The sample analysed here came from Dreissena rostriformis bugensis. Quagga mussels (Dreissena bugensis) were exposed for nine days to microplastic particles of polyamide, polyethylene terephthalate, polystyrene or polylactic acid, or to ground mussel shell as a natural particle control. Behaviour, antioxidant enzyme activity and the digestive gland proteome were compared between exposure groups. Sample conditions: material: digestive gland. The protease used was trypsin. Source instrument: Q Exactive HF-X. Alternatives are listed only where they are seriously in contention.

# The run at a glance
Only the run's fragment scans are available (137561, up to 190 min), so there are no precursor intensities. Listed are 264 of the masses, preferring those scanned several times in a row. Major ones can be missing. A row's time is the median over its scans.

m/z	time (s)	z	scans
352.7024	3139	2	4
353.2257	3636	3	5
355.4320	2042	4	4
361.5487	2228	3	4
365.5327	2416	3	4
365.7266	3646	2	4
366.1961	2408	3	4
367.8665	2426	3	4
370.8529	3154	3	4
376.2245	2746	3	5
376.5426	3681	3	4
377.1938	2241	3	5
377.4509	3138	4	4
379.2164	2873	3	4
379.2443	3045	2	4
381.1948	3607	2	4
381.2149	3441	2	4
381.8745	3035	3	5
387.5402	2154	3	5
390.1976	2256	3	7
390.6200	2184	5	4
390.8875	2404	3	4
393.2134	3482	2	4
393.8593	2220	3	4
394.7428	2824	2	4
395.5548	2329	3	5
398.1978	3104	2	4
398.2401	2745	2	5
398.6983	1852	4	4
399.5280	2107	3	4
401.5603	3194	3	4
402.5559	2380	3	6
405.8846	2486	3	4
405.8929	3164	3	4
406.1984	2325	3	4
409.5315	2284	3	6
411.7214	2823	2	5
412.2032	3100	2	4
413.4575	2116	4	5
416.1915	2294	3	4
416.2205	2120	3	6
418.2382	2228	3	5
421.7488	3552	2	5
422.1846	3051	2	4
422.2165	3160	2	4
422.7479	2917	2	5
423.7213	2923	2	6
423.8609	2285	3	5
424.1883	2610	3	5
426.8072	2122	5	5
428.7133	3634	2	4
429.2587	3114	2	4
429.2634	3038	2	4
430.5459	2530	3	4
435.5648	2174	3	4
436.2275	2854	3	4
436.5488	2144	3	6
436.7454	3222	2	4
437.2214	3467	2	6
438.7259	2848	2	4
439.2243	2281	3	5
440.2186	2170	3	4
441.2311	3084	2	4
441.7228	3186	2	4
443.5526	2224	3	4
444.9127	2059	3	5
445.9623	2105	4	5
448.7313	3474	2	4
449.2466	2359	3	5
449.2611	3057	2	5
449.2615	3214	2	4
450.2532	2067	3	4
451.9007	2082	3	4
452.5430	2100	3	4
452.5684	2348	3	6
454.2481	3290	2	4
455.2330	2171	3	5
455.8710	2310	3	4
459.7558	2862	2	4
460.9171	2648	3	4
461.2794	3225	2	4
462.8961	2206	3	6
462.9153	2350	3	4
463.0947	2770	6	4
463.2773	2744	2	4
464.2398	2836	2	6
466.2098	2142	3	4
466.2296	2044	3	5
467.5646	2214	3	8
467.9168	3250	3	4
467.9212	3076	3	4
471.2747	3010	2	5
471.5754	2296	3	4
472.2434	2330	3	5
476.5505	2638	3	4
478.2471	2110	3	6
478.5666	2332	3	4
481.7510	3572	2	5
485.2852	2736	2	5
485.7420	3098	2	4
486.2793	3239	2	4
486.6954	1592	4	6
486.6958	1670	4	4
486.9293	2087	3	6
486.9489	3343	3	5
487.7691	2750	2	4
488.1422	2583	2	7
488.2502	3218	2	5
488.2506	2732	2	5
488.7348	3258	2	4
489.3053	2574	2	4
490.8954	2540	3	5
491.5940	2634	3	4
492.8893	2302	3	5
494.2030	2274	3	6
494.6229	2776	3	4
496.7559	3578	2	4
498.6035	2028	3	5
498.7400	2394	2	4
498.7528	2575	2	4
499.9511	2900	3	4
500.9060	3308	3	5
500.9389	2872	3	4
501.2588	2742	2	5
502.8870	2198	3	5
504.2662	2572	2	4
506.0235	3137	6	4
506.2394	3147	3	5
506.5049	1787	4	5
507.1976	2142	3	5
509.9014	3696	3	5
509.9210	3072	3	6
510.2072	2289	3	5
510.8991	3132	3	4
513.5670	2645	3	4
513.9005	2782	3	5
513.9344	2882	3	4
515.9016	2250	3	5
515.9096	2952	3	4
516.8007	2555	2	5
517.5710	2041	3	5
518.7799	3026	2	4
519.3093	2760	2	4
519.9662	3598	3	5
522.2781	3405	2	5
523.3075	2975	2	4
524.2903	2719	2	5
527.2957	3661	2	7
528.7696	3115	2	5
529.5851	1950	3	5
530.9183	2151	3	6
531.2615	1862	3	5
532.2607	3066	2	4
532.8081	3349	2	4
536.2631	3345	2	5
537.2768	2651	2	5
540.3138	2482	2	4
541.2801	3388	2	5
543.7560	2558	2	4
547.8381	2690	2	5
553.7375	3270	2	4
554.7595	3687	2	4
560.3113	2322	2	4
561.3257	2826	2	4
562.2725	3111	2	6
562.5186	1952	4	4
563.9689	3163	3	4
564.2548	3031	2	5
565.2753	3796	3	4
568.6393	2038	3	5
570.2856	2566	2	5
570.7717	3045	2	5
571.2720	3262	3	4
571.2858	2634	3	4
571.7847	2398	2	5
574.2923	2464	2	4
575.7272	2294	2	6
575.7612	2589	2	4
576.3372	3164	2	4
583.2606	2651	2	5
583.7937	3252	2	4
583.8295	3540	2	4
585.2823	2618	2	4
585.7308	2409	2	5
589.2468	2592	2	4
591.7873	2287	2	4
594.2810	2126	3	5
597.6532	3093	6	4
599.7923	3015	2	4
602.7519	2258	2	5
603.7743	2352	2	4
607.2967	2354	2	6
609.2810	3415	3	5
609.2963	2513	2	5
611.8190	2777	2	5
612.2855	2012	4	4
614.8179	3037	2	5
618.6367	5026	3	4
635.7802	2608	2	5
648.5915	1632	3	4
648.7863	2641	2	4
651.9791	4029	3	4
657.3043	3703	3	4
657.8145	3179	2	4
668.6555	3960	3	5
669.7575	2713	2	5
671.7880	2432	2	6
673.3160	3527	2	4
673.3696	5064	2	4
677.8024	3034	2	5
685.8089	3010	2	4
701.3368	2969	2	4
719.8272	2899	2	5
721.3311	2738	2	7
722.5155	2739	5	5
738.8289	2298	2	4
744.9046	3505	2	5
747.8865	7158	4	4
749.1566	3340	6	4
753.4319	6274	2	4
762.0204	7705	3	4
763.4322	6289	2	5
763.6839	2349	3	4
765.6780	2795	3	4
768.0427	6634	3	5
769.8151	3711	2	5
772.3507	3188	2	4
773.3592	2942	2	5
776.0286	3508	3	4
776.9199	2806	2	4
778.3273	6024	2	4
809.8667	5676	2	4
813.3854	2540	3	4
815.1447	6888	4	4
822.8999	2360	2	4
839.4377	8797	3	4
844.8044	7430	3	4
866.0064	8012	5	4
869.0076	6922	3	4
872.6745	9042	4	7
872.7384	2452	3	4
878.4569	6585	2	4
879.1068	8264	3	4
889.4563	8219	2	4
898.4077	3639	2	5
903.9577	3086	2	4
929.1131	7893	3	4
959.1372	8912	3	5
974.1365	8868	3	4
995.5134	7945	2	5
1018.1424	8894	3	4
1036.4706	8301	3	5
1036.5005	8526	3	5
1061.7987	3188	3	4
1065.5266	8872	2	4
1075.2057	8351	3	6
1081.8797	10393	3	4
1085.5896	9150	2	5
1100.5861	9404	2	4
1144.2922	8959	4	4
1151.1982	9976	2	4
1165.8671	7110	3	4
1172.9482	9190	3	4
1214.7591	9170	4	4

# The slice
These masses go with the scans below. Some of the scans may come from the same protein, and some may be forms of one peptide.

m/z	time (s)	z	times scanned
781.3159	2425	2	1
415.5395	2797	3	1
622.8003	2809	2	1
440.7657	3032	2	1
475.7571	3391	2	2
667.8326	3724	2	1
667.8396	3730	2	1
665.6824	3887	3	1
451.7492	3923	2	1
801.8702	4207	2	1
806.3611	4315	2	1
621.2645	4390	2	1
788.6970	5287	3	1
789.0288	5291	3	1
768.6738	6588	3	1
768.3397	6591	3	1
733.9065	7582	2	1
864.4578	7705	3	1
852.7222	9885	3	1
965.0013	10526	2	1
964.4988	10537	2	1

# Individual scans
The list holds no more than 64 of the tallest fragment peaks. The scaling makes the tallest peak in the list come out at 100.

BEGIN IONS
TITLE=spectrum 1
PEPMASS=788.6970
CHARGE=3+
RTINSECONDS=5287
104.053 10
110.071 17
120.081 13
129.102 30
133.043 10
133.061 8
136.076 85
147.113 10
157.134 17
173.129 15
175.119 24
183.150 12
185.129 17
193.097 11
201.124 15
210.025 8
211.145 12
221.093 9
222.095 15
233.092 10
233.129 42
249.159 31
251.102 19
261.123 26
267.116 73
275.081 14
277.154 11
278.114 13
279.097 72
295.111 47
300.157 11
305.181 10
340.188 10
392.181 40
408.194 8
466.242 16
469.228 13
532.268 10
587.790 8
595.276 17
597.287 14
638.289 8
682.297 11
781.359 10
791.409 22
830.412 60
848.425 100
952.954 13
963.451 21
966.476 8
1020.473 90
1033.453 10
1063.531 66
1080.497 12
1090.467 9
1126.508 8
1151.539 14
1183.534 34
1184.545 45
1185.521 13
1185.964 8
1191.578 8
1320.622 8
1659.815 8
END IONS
Assigned peaks:
1063.531	y(9)
830.412	y(14)^2
175.119	y(1)
185.129	b(2)
157.134	a(2)
597.287	int. PLEEQ
275.081	int. C(+57.02)GG
469.228	int. PLEE
120.081	imm. F
952.954	y(17)^2
682.297	y(5)
300.157	b(3)
104.053	imm. M
133.043	imm. C(cam)
340.188	int. PLE
781.359	y(6)
532.268	y(9)^2
1090.467	y(19)^2
587.790	y(10)-NH3^2
966.476	y(8)
1659.815	y(14)
1320.622	y(11)
1191.578	y(10)
Top hit: IADC(+57.02)GGMPLEEQPGKVC(+57.02)EAFR (prob. 0.99)
Source protein: Protein NDRG3 (DPMN_126267, A0A9D4GVE0, Dreissena polymorpha)

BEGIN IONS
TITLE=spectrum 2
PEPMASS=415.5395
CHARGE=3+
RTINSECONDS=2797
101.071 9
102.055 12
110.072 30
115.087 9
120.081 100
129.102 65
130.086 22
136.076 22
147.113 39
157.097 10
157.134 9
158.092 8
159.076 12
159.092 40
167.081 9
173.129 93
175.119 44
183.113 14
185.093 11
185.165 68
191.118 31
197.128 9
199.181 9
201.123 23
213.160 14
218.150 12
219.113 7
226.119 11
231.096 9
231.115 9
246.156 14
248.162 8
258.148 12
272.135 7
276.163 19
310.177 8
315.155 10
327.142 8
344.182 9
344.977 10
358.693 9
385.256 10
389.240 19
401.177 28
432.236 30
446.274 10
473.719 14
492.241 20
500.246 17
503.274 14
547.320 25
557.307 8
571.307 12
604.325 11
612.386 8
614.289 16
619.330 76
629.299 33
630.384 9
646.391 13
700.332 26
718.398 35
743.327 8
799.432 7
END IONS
Assigned peaks:
173.129	a(2)
175.119	y(1)
159.092	imm. W
629.299	y(5)
110.072	imm. H
700.332	y(6)
201.123	b(2)
492.241	y(4)
276.163	y(2)
183.113	b(2)-H2O
258.148	b(3)
102.055	imm. E
315.155	y(5)^2
158.092	y(1)-NH3
Top hit: SLGTWAHSETR (prob. 0.99)
Source protein: EGF-like domain-containing protein (DPMN_005103, A0A9D4MPQ5, Dreissena polymorpha)

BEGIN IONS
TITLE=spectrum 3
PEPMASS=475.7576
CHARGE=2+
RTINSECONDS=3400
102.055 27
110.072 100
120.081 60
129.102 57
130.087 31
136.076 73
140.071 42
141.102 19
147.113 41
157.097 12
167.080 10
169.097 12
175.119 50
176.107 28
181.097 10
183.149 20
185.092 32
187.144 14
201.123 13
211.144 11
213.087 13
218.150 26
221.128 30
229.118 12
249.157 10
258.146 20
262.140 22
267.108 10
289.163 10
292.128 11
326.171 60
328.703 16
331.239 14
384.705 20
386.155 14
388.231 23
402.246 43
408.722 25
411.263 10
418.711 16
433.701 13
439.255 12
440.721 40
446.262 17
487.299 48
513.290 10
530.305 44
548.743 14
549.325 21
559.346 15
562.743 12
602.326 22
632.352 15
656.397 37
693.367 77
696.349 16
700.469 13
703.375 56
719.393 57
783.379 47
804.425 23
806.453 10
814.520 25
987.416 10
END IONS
Assigned peaks:
693.367	y(5)
136.076	imm. Y
175.119	y(1)
530.305	y(4)
402.246	y(3)
258.146	b(3)
289.163	y(2)
806.453	y(6)
Top hit: SGLYQINR (prob. 0.95)
Source protein: Sushi domain-containing protein (DPMN_100300, A0A9D4LH93, Dreissena polymorpha)

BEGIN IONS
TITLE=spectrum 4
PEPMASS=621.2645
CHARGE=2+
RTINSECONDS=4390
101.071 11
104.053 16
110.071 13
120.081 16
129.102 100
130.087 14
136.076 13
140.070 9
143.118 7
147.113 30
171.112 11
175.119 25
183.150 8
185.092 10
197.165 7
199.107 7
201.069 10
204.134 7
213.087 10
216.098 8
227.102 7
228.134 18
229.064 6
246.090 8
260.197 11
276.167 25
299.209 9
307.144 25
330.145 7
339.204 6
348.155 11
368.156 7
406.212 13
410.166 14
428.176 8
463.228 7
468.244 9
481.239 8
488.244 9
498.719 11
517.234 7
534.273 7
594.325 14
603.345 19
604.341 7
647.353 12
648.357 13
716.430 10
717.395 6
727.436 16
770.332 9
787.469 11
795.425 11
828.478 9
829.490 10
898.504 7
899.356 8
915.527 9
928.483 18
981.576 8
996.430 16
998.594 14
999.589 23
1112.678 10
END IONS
Assigned peaks:
129.102	y(1)-H2O
147.113	y(1)
104.053	imm. M
120.081	imm. F
996.430	y(8)
130.087	y(1)-NH3
498.719	y(8)^2
770.332	y(6)
246.090	b(2)
229.064	b(2)-NH3
Top hit: MNPEETDFMK (prob. 0.55); alternatively other (prob. 0.45)
Source protein: Protein NDRG3 (DPMN_126267, A0A9D4GVE0, Dreissena polymorpha), if the peptide is right

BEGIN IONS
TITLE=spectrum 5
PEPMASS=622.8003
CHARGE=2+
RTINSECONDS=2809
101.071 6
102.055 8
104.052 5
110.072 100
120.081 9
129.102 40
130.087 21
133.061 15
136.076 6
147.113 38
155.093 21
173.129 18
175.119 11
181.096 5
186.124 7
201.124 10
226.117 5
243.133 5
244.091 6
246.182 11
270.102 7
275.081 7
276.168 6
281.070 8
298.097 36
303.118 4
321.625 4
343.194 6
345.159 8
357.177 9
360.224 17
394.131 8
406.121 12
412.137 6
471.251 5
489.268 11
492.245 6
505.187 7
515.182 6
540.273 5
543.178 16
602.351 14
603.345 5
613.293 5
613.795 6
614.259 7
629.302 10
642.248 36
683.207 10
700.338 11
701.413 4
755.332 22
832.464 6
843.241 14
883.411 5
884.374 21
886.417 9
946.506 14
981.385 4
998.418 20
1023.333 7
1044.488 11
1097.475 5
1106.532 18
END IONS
Assigned peaks:
110.072	imm. H
129.102	y(1)-H2O
147.113	y(1)
642.248	b(5)
298.097	b(2)
755.332	b(6)
884.374	b(7)
130.087	y(1)-NH3
998.418	b(8)
1106.532	y(9)
360.224	y(3)
543.178	b(4)
602.351	y(5)
946.506	y(8)
406.121	int. C(+57.02)NM
246.182	y(2)
489.268	y(4)
357.177	int. LEN
345.159	int. NMV
102.055	imm. E
394.131	b(3)-H2O
275.081	int. C(+57.02)N
505.187	int. C(+57.02)NMV
270.102	a(2)
832.464	y(7)
613.795	prec-NH3^2
343.194	y(3)-NH3
244.091	int. EN
412.137	b(3)
515.182	a(4)
1097.475	b(9)
613.293	prec-H2O^2
471.251	y(4)-H2O
104.052	imm. M
243.133	int. LE
321.625	b(5)^2
701.413	y(6)
981.385	b(8)-NH3
Top hit: HC(+57.02)NMVLENVK as its M+1 isotope (prob. 0.90)
Source protein: Small nuclear ribonucleoprotein Sm D2 (DPMN_094734, A0A9D4L5L1, Dreissena polymorpha)
Another precursor seems to contribute: SLGTWAHSETR [z=2] - y(1) 175.119, b(2) 201.124, y(2) 276.168, y(5) 629.302, y(6) 700.338, y(7) 886.417, y(9) 1044.488

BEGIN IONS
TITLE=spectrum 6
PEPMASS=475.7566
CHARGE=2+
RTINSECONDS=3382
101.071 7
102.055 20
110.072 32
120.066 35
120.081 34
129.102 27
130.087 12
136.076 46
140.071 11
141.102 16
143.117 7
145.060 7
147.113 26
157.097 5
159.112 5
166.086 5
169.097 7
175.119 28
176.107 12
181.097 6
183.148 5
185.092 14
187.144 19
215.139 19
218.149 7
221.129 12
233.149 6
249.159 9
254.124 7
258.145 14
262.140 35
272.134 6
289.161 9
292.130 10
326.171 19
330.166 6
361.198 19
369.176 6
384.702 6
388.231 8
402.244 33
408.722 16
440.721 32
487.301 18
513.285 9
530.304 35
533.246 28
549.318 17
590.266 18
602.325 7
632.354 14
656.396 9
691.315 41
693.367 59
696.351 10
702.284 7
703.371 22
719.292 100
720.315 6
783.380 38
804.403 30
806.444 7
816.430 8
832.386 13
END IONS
The same precursor as scan 3 and at about the same time. Recurring here: scan 3's b(3), y(1), y(2), y(3), y(4), y(5) and y(6).
Assigned peaks:
693.367	y(5)
136.076	imm. Y
530.304	y(4)
402.244	y(3)
175.119	y(1)
258.145	b(3)
289.161	y(2)
101.071	imm. Q
145.060	b(2)
806.444	y(6)
272.134	y(2)-NH3
Top hit: SGLYQINR (prob. 0.95)
Source protein: Sushi domain-containing protein (DPMN_100300, A0A9D4LH93, Dreissena polymorpha)

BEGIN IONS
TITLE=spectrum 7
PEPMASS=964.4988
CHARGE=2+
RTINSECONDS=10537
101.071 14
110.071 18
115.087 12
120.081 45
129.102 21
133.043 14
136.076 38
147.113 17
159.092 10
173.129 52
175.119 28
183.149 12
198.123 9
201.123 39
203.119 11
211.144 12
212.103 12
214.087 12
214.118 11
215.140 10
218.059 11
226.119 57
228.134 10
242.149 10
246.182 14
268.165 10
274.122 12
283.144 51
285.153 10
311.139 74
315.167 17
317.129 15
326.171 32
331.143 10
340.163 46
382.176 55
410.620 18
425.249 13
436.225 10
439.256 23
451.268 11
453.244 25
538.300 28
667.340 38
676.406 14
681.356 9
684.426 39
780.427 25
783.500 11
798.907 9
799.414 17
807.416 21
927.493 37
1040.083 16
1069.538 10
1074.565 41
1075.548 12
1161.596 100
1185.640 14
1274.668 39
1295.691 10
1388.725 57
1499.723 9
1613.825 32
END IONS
Assigned peaks:
1161.596	y(9)
226.119	int. PQ
1388.725	y(11)
382.176	int. SFF
173.129	a(2)
340.163	int. NPQ
120.081	imm. F
1074.565	y(8)
1274.668	y(10)
201.123	b(2)
136.076	imm. Y
667.340	y(5)
927.493	y(7)
1613.825	y(13)
538.300	y(4)
175.119	y(1)
780.427	y(6)
453.244	int. INPQ
807.416	y(13)^2
799.414	y(13)-NH3^2 M+1
315.167	b(3)
101.071	imm. Q
212.103	int. NP
451.268	y(3)
228.134	int. IN
798.907	y(13)-NH3^2
198.123	int. PQ-CO
Top hit: SINPQNLSFFIESYLR (prob. 0.99)
Source protein: Protein NDRG3 (DPMN_126267, A0A9D4GVE0, Dreissena polymorpha)

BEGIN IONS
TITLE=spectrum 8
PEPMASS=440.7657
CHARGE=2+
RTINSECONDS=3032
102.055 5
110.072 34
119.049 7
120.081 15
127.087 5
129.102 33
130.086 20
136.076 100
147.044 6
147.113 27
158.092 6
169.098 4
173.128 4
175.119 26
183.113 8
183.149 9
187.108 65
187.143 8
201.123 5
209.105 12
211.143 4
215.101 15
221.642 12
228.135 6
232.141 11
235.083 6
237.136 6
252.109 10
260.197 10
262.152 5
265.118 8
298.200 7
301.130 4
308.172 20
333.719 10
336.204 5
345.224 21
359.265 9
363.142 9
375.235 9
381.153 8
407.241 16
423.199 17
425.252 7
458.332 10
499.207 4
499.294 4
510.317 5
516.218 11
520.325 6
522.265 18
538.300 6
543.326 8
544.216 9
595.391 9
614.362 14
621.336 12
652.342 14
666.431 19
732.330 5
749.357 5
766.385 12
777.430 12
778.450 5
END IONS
Assigned peaks: no assignments
Top hit: not identified

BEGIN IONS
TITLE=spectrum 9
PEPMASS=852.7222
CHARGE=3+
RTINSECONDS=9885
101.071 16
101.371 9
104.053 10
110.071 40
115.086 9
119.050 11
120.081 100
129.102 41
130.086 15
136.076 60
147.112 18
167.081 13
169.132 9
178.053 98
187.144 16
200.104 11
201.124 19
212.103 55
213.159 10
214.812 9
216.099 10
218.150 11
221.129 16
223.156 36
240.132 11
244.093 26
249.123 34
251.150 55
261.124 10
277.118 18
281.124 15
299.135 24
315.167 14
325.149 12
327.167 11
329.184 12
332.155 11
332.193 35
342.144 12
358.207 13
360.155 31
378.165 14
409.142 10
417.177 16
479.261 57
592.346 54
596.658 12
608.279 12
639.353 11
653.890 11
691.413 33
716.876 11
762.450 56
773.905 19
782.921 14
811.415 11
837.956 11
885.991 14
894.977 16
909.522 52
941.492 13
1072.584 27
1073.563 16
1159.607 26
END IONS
Assigned peaks:
120.081	imm. F
136.076	imm. Y
479.261	y(4)
762.450	y(7)
212.103	int. NP
592.346	y(5)
909.522	y(8)
129.102	y(1)-H2O
332.193	y(3)
249.123	a(2)
691.413	y(6)
360.155	b(3)-H2O
1072.584	y(9)
1159.607	y(10)
299.135	int. PNS
201.124	y(2)-NH3
147.112	y(1)
277.118	b(2)
130.086	y(1)-NH3
281.124	int. PNS-H2O
378.165	b(3)
315.167	y(3)-NH3
608.279	b(5)-H2O
240.132	y(4)^2
218.150	y(2)
216.099	int. TN
213.159	int. VL
Top hit: EFTFTNC(+57.02)DGNPNSYFAVLFNAK (prob. 0.99)
Source protein: Sushi domain-containing protein (DPMN_100300, A0A9D4LH93, Dreissena polymorpha)

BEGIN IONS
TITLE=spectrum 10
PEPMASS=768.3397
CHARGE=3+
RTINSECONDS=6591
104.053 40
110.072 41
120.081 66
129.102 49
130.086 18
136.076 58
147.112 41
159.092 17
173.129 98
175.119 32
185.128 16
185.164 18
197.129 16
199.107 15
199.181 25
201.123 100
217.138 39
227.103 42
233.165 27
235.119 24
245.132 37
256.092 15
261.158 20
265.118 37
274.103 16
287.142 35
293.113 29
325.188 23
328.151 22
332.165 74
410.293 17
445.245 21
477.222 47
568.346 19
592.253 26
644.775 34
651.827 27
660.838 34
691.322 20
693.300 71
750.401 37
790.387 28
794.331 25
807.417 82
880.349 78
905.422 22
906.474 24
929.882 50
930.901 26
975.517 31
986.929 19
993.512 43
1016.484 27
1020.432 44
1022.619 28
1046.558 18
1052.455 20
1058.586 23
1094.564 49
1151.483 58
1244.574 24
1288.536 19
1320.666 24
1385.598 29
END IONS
Assigned peaks:
201.123	b(2)
173.129	a(2)
880.349	y(16)^2
332.165	b(3)
693.300	y(12)^2
1151.483	y(10)
929.882	y(17)^2
477.222	y(4)
1020.432	y(9)
110.072	imm. H
104.053	imm. M
217.138	int. LM-CO
245.132	int. LM
644.775	y(11)^2
175.119	y(1)
1385.598	y(12)
790.387	y(7)
592.253	y(5)
794.331	y(14)^2
235.119	int. PH
905.422	y(8)
445.245	b(4)
691.322	y(6)
1288.536	y(11)
Top hit: SLMLVGDDSPHMDDVVDMNGR (prob. 0.99)
Source protein: Protein NDRG3 (DPMN_126267, A0A9D4GVE0, Dreissena polymorpha)

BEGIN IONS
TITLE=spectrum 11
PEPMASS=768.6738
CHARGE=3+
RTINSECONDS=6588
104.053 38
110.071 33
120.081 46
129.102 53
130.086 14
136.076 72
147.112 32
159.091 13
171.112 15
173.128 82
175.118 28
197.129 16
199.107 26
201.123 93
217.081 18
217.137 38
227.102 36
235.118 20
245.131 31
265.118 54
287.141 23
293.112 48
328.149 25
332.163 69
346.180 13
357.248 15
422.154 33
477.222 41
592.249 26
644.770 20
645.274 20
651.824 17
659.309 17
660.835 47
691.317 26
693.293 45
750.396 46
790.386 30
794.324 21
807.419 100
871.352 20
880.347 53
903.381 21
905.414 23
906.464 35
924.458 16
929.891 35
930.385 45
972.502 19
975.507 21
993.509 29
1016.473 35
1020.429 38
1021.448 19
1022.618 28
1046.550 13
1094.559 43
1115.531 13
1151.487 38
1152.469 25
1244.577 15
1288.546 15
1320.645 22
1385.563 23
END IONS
Assigned peaks:
201.123	b(2)
173.128	a(2)
332.163	b(3)
880.347	y(16)^2
693.293	y(12)^2
930.385	y(17)^2 M+1
477.222	y(4)
1020.429	y(9)
104.053	imm. M
1151.487	y(10)
929.891	y(17)^2
110.071	imm. H
790.386	y(7)
175.118	y(1)
592.249	y(5)
691.317	y(6)
905.414	y(8)
794.324	y(14)^2
645.274	y(11)^2 M+1
644.770	y(11)^2
871.352	y(16)-H2O^2
1288.546	y(11)
346.180	y(3)
Top hit: SLMLVGDDSPHMDDVVDMNGR as its M+1 isotope (prob. 0.99)
Source protein: Protein NDRG3 (DPMN_126267, A0A9D4GVE0, Dreissena polymorpha)

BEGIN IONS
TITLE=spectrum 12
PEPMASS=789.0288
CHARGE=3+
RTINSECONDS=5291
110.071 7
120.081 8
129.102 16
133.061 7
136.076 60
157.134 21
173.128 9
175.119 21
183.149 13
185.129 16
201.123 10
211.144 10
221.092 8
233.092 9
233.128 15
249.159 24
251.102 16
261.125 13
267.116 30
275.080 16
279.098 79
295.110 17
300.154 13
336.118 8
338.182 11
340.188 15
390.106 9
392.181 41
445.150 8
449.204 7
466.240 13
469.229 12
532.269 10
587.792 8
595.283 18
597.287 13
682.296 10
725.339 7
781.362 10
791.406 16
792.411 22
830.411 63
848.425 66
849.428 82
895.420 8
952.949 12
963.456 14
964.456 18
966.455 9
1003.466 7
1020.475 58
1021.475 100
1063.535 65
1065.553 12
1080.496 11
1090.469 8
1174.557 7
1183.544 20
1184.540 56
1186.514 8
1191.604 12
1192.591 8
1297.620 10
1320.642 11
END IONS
Assigned peaks:
1063.535	y(9)
830.411	y(14)^2
175.119	y(1)
157.134	a(2)
185.129	b(2)
275.080	int. C(+57.02)GG
340.188	int. PLE
597.287	int. PLEEQ
300.154	b(3)
1191.604	y(10)
469.229	int. PLEE
952.949	y(17)^2
1320.642	y(11)
781.362	y(6)
682.296	y(5)
532.269	y(9)^2
390.106	int. DC(+57.02)GG
587.792	y(10)-NH3^2
1090.469	y(19)^2
120.081	imm. F
1174.557	y(10)-NH3
725.339	y(12)^2
Top hit: IADC(+57.02)GGMPLEEQPGKVC(+57.02)EAFR as its M+1 isotope (prob. 0.99)
Source protein: Protein NDRG3 (DPMN_126267, A0A9D4GVE0, Dreissena polymorpha)

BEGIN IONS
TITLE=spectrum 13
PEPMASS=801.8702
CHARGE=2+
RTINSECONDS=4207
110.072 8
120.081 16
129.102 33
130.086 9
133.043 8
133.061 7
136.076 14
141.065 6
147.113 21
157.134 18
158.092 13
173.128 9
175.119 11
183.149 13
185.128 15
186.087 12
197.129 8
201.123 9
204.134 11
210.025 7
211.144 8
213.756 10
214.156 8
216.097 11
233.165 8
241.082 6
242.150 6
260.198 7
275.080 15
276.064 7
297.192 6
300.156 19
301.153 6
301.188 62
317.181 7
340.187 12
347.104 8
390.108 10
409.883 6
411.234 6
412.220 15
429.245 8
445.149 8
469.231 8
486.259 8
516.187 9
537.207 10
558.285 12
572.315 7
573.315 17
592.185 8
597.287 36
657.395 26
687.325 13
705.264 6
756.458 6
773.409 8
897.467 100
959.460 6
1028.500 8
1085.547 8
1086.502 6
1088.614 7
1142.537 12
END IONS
Assigned peaks:
897.467	y(8)
301.188	y(3)
597.287	int. PLEEQ
129.102	y(1)-H2O
147.113	y(1)
300.156	b(3)
157.134	a(2)
412.220	y(4)-NH3
185.128	b(2)
275.080	int. C(+57.02)GG
183.149	int. PL-CO
687.325	y(6)
340.187	int. PLE
1142.537	y(11)
558.285	y(5)
204.134	y(2)
390.108	int. DC(+57.02)GG
130.086	y(1)-NH3
347.104	int. ADC(+57.02)
133.043	imm. C(cam)
469.231	int. PLEE
1028.500	y(9)
211.144	int. PL
429.245	y(4)
1085.547	y(10)
276.064	int. DC(+57.02)
411.234	y(4)-H2O
705.264	b(7)
Top hit: IADC(+57.02)GGMPLEEQPGK as its M+1 isotope (prob. 0.99)
Source protein: Protein NDRG3 (DPMN_126267, A0A9D4GVE0, Dreissena polymorpha)

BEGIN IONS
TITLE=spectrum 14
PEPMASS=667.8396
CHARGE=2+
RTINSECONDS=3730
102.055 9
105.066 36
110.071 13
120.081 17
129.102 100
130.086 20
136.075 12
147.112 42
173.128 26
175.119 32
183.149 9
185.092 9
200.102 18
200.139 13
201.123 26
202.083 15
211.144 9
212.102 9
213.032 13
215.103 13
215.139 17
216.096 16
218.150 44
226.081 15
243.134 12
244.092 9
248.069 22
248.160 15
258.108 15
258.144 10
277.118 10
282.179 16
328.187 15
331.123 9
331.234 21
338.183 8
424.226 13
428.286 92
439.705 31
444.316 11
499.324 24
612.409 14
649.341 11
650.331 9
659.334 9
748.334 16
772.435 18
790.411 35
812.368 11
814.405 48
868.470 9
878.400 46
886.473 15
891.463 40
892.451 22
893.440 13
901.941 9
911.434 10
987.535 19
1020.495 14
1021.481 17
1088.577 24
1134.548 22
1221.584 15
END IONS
Assigned peaks:
129.102	y(1)-H2O
218.150	y(2)
147.112	y(1)
891.463	y(8)
790.411	y(7)
173.128	a(2)
201.123	b(2)
1134.548	y(10)
331.234	y(3)
130.086	y(1)-NH3
1221.584	y(11)
1020.495	y(9)
200.139	y(2)-H2O
444.316	y(4)
331.123	int. SNE
102.055	imm. E
Top hit: ISNETGC(+57.02)EILAK (prob. 0.90)
Source protein: Cysteine synthase 1 (DPMN_094636, A0A9D4R310, Dreissena polymorpha)

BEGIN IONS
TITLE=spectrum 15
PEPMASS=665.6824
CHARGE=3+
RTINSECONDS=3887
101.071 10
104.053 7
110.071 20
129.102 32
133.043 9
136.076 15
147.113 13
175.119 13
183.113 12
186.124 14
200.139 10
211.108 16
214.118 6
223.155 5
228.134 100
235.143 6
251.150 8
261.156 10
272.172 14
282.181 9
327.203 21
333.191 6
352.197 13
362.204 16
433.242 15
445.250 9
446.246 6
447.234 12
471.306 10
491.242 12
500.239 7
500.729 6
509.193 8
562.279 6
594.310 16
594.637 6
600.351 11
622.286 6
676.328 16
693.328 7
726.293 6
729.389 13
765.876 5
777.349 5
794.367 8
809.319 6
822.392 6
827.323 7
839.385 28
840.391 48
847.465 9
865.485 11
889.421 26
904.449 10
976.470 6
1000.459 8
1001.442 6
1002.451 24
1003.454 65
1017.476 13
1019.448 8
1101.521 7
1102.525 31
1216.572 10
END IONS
Assigned peaks:
889.421	y(7)
110.071	imm. H
594.310	y(15)^3
433.242	b(8)^2
272.172	y(2)
1017.476	y(8)
175.119	y(1)
729.389	y(6)
352.197	b(3)
865.485	b(8)
600.351	y(5)
101.071	imm. Q
471.306	y(4)
847.465	b(8)-H2O
133.043	imm. C(cam)
1000.459	y(8)-NH3
500.239	y(8)-H2O^2
500.729	y(8)-NH3^2
765.876	y(13)^2
Top hit: ITHIELTGIQC(+57.02)EEAKPR (prob. 0.99)
Source protein: Protein NDRG3 (DPMN_126267, A0A9D4GVE0, Dreissena polymorpha)
Another precursor seems to contribute: INVYYNEATGGK [z=2] - y(1) 147.113, b(2) 228.134, y(3) 261.156, b(3) 327.203, y(4) 362.204, y(7) 676.328, y(8) 839.385, y(9) 1002.451, y(10) 1101.521

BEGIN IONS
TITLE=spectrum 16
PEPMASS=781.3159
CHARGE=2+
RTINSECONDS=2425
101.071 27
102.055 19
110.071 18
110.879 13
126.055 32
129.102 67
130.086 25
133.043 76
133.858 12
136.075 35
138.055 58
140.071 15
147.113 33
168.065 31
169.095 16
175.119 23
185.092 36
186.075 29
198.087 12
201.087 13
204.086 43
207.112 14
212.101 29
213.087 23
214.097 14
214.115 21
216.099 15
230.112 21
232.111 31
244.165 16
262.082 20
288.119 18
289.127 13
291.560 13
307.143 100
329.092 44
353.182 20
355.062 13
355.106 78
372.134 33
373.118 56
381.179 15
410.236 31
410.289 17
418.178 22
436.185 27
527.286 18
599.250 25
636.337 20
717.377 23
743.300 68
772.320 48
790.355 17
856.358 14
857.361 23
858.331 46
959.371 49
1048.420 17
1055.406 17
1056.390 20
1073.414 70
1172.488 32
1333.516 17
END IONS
Assigned peaks:
307.143	y(2)
133.043	imm. C(cam)
1073.414	y(9)
743.300	y(6)
129.102	y(1)-H2O
373.118	b(3)-NH3
959.371	y(8)
772.320	prec-H2O^2
858.331	y(7)
136.075	imm. Y
147.113	y(1)
372.134	b(3)-H2O
1172.488	y(10)
212.101	b(2)-H2O
436.185	y(3)
101.071	a(1)
130.086	y(1)-NH3
599.250	y(4)
213.087	b(2)-NH3
418.178	y(3)-H2O
230.112	b(2)
1056.390	y(9)-NH3
102.055	imm. E
1055.406	y(9)-H2O
216.099	int. NT
198.087	int. NT-H2O
Top hit: QTC(+57.02)VNTDGSYEC(+57.02)K (prob. 0.99)
Source protein: EGF-like domain-containing protein (DPMN_005103, A0A9D4MPQ5, Dreissena polymorpha)

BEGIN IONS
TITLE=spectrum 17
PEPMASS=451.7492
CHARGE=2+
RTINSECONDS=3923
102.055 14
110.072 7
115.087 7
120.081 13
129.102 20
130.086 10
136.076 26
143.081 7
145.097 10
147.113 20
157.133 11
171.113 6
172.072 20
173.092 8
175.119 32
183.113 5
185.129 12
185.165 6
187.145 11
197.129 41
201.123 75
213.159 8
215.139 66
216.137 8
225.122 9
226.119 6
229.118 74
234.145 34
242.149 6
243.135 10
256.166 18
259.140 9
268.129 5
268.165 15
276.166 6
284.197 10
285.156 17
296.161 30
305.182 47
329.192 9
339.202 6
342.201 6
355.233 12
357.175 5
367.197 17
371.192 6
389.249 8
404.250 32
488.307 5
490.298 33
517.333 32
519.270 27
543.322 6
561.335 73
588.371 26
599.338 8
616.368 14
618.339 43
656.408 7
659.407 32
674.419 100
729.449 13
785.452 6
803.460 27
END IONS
Assigned peaks:
618.339	y(6)
175.119	y(1)
519.270	y(5)
172.072	b(2)
367.197	b(4)-NH3
285.156	b(3)
268.129	b(3)-NH3
Top hit: NGIVGMVGR (prob. 0.90)
Source protein: Cysteine synthase 1 (DPMN_094636, A0A9D4R310, Dreissena polymorpha)

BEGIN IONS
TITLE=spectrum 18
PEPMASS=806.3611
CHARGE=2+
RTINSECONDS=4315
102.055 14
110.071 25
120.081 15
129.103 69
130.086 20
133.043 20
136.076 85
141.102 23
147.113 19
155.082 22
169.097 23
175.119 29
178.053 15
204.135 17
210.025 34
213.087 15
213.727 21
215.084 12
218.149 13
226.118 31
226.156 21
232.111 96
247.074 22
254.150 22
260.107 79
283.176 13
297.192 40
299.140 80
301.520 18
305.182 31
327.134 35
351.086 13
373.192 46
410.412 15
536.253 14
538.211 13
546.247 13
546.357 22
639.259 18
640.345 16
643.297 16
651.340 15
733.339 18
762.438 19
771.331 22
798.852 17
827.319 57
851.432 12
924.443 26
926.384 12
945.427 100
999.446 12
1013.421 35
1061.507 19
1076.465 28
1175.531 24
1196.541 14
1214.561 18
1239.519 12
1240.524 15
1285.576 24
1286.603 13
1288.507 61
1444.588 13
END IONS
Assigned peaks:
945.427	y(8)
232.111	a(2)
136.076	imm. Y
260.107	b(2)
129.103	y(1)-H2O
373.192	b(3)
1076.465	y(9)
133.043	a(1)
130.086	y(1)-NH3
147.113	y(1)
733.339	y(6)
1240.524	y(10) M+1
102.055	imm. E
536.253	b(4)
1239.519	y(10)
Top hit: C(+57.02)VIYMPDNQSQEK (prob. 0.99)
Source protein: Cysteine synthase 1 (DPMN_094636, A0A9D4R310, Dreissena polymorpha)

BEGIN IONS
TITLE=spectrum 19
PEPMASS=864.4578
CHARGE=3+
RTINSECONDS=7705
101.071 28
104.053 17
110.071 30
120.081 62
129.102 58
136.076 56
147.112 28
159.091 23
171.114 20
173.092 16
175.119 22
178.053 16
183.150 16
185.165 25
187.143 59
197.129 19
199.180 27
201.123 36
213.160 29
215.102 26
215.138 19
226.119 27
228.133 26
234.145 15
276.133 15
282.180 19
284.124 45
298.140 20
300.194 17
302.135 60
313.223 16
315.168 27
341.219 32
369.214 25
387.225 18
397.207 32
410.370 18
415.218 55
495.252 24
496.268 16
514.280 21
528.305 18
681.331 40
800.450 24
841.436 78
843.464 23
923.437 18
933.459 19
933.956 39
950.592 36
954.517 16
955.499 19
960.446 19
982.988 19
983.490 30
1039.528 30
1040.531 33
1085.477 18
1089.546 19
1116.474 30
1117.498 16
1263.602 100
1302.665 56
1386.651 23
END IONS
Assigned peaks:
1263.602	y(10)
302.135	b(3)
129.102	y(1)-H2O
136.076	imm. Y
415.218	b(4)
284.124	b(3)-H2O
681.331	y(5)
933.956	y(16)^2 M+1
1040.531	b(19)-NH3^2
397.207	b(4)-H2O
1039.528	y(18)^2
983.490	y(17)^2 M+1
147.112	y(1)
101.071	imm. Q
215.102	b(2)
495.252	y(4)
159.091	imm. W
514.280	b(5)
933.459	y(16)^2
982.988	y(17)^2
496.268	b(5)-H2O
Top hit: VDSLVLVNATSTKPGWIEWGYQK (prob. 0.90)
Source protein: Protein NDRG3 (DPMN_126267, A0A9D4GVE0, Dreissena polymorpha)

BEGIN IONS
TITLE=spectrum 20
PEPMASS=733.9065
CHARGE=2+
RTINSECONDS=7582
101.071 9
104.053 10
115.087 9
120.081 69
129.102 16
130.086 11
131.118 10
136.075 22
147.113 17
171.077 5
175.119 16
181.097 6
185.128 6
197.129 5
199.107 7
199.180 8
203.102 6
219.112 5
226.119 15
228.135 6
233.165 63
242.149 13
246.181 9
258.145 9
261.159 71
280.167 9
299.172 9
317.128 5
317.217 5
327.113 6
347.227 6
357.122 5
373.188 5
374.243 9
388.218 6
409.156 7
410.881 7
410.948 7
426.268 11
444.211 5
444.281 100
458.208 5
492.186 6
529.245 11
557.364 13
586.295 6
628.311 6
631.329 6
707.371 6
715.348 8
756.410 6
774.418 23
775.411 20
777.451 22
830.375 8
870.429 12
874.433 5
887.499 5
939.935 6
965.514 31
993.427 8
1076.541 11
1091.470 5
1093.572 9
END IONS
Assigned peaks:
444.281	y(4)
261.159	b(2)
120.081	imm. F
233.165	a(2)
965.514	y(9)
136.075	imm. Y
777.451	y(7)
147.113	y(1)
129.102	y(1)-H2O
242.149	int. LQ
557.364	y(5)
1076.541	y(10)-NH3
426.268	y(4)-H2O
130.086	y(1)-NH3
104.053	imm. M
299.172	int. LQG
374.243	b(3)
246.181	y(2)
101.071	imm. Q
1093.572	y(10)
199.107	int. PT
409.156	int. GMGY
181.097	int. PT-H2O
347.227	y(3)
317.128	int. QGM
Top hit: LFLQGMGYIPTVK (prob. 0.99)
Source protein: Protein NDRG3 (DPMN_126267, A0A9D4GVE0, Dreissena polymorpha)

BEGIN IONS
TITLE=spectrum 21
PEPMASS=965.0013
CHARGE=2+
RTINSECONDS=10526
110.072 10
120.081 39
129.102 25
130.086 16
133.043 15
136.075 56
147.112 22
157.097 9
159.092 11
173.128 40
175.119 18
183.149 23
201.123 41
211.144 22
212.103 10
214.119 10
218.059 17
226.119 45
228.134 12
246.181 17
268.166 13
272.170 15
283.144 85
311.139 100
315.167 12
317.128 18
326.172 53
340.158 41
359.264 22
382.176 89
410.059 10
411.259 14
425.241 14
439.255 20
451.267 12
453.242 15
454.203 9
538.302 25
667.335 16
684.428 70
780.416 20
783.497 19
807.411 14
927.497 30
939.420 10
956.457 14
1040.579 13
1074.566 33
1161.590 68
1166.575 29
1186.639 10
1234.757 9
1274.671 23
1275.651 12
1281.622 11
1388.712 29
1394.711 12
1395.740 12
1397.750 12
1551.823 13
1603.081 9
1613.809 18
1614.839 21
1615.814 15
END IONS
Assigned peaks:
382.176	int. SFF
1161.590	y(9)
136.075	imm. Y
201.123	b(2)
340.158	int. NPQ
173.128	a(2)
120.081	imm. F
1074.566	y(8)
927.497	y(7)
1388.712	y(11)
538.302	y(4)
1274.671	y(10)
780.416	y(6)
175.119	y(1)
1613.809	y(13)
667.335	y(5)
453.242	int. INPQ
807.411	y(13)^2
315.167	b(3)
451.267	y(3)
454.203	int. NPQN
Top hit: SINPQNLSFFIESYLR as its M+1 isotope (prob. 0.99)
Source protein: Protein NDRG3 (DPMN_126267, A0A9D4GVE0, Dreissena polymorpha)

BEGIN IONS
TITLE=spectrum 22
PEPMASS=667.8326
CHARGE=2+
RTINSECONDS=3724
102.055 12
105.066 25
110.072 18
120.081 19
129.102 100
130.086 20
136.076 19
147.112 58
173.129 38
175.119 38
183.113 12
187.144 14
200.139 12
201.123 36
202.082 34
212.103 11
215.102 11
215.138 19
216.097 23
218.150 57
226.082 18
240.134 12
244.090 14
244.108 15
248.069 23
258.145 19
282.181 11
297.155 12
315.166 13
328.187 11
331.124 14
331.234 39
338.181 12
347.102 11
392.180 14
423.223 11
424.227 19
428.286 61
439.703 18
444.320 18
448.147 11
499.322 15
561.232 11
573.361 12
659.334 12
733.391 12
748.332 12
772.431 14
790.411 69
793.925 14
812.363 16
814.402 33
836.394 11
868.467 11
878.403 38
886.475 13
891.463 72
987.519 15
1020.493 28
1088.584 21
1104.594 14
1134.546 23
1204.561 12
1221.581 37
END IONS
The same precursor as scan 14 and at about the same time. Shared peaks include scan 14's y(2), y(3), y(4), y(7), y(8), y(9), y(10) and y(11).
Assigned peaks:
129.102	y(1)-H2O
891.463	y(8)
790.411	y(7)
147.112	y(1)
218.150	y(2)
331.234	y(3)
173.129	a(2)
1221.581	y(11)
201.123	b(2)
1020.493	y(9)
1134.546	y(10)
130.086	y(1)-NH3
444.320	y(4)
331.124	int. SNE
315.166	b(3)
1204.561	y(11)-NH3
183.113	b(2)-H2O
733.391	y(6)
200.139	y(2)-H2O
297.155	b(3)-H2O
573.361	y(5)
102.055	imm. E
347.102	int. GC(+57.02)E
448.147	int. ETGC(+57.02)
Top hit: ISNETGC(+57.02)EILAK (prob. 0.99)
Source protein: Cysteine synthase 1 (DPMN_094636, A0A9D4R310, Dreissena polymorpha)

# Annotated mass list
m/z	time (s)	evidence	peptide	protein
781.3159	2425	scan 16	QTC(+57.02)VNTDGSYEC(+57.02)K	EGF-like domain-containing protein (A0A9D4MPQ5)
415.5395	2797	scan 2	SLGTWAHSETR	EGF-like domain-containing protein (A0A9D4MPQ5)
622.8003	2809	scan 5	HC(+57.02)NMVLENVK as its M+1 isotope	Small nuclear ribonucleoprotein Sm D2 (A0A9D4L5L1)
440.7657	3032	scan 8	unlabelled	-
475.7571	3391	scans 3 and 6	SGLYQINR	Sushi domain-containing protein (A0A9D4LH93)
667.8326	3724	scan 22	ISNETGC(+57.02)EILAK	Cysteine synthase 1 (A0A9D4R310)
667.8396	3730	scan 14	ISNETGC(+57.02)EILAK	Cysteine synthase 1 (A0A9D4R310)
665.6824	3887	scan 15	ITHIELTGIQC(+57.02)EEAKPR	Protein NDRG3 (A0A9D4GVE0)
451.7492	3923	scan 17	NGIVGMVGR	Cysteine synthase 1 (A0A9D4R310)
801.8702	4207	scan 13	IADC(+57.02)GGMPLEEQPGK as its M+1 isotope	Protein NDRG3 (A0A9D4GVE0)
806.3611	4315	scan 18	C(+57.02)VIYMPDNQSQEK	Cysteine synthase 1 (A0A9D4R310)
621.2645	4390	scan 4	MNPEETDFMK (uncertain)	Protein NDRG3 (A0A9D4GVE0), if the peptide is right
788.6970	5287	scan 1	IADC(+57.02)GGMPLEEQPGKVC(+57.02)EAFR	Protein NDRG3 (A0A9D4GVE0)
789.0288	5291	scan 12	IADC(+57.02)GGMPLEEQPGKVC(+57.02)EAFR as its M+1 isotope	Protein NDRG3 (A0A9D4GVE0)
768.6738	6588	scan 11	SLMLVGDDSPHMDDVVDMNGR as its M+1 isotope	Protein NDRG3 (A0A9D4GVE0)
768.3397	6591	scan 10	SLMLVGDDSPHMDDVVDMNGR	Protein NDRG3 (A0A9D4GVE0)
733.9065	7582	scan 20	LFLQGMGYIPTVK	Protein NDRG3 (A0A9D4GVE0)
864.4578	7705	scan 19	VDSLVLVNATSTKPGWIEWGYQK	Protein NDRG3 (A0A9D4GVE0)
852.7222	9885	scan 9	EFTFTNC(+57.02)DGNPNSYFAVLFNAK	Sushi domain-containing protein (A0A9D4LH93)
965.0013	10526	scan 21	SINPQNLSFFIESYLR as its M+1 isotope	Protein NDRG3 (A0A9D4GVE0)
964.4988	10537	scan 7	SINPQNLSFFIESYLR	Protein NDRG3 (A0A9D4GVE0)

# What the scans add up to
- Scans 1, 7, 10, 11, 12, 13, 15, 19, 20 and 21: 7 peptides of Protein NDRG3 (DPMN_126267, A0A9D4GVE0, Dreissena polymorpha). These scans cover residues 45-61, 192-214, 259-274, 299-319 and 330-363 of its 407 residues. Scan 4 may belong here too.
- Scans 2 and 16: 2 peptides of EGF-like domain-containing protein (DPMN_005103, A0A9D4MPQ5, Dreissena polymorpha). These scans cover residues 65-75 and 310-322 of its 356 residues.
- Scans 3, 6 and 9: 2 peptides of Sushi domain-containing protein (DPMN_100300, A0A9D4LH93, Dreissena polymorpha). These scans cover residues 323-330 and 445-466 of its 611 residues.
- Scans 14, 17, 18 and 22: 3 peptides of Cysteine synthase 1 (DPMN_094636, A0A9D4R310, Dreissena polymorpha). These scans cover residues 230-238, 247-258 and 315-327 of its 456 residues.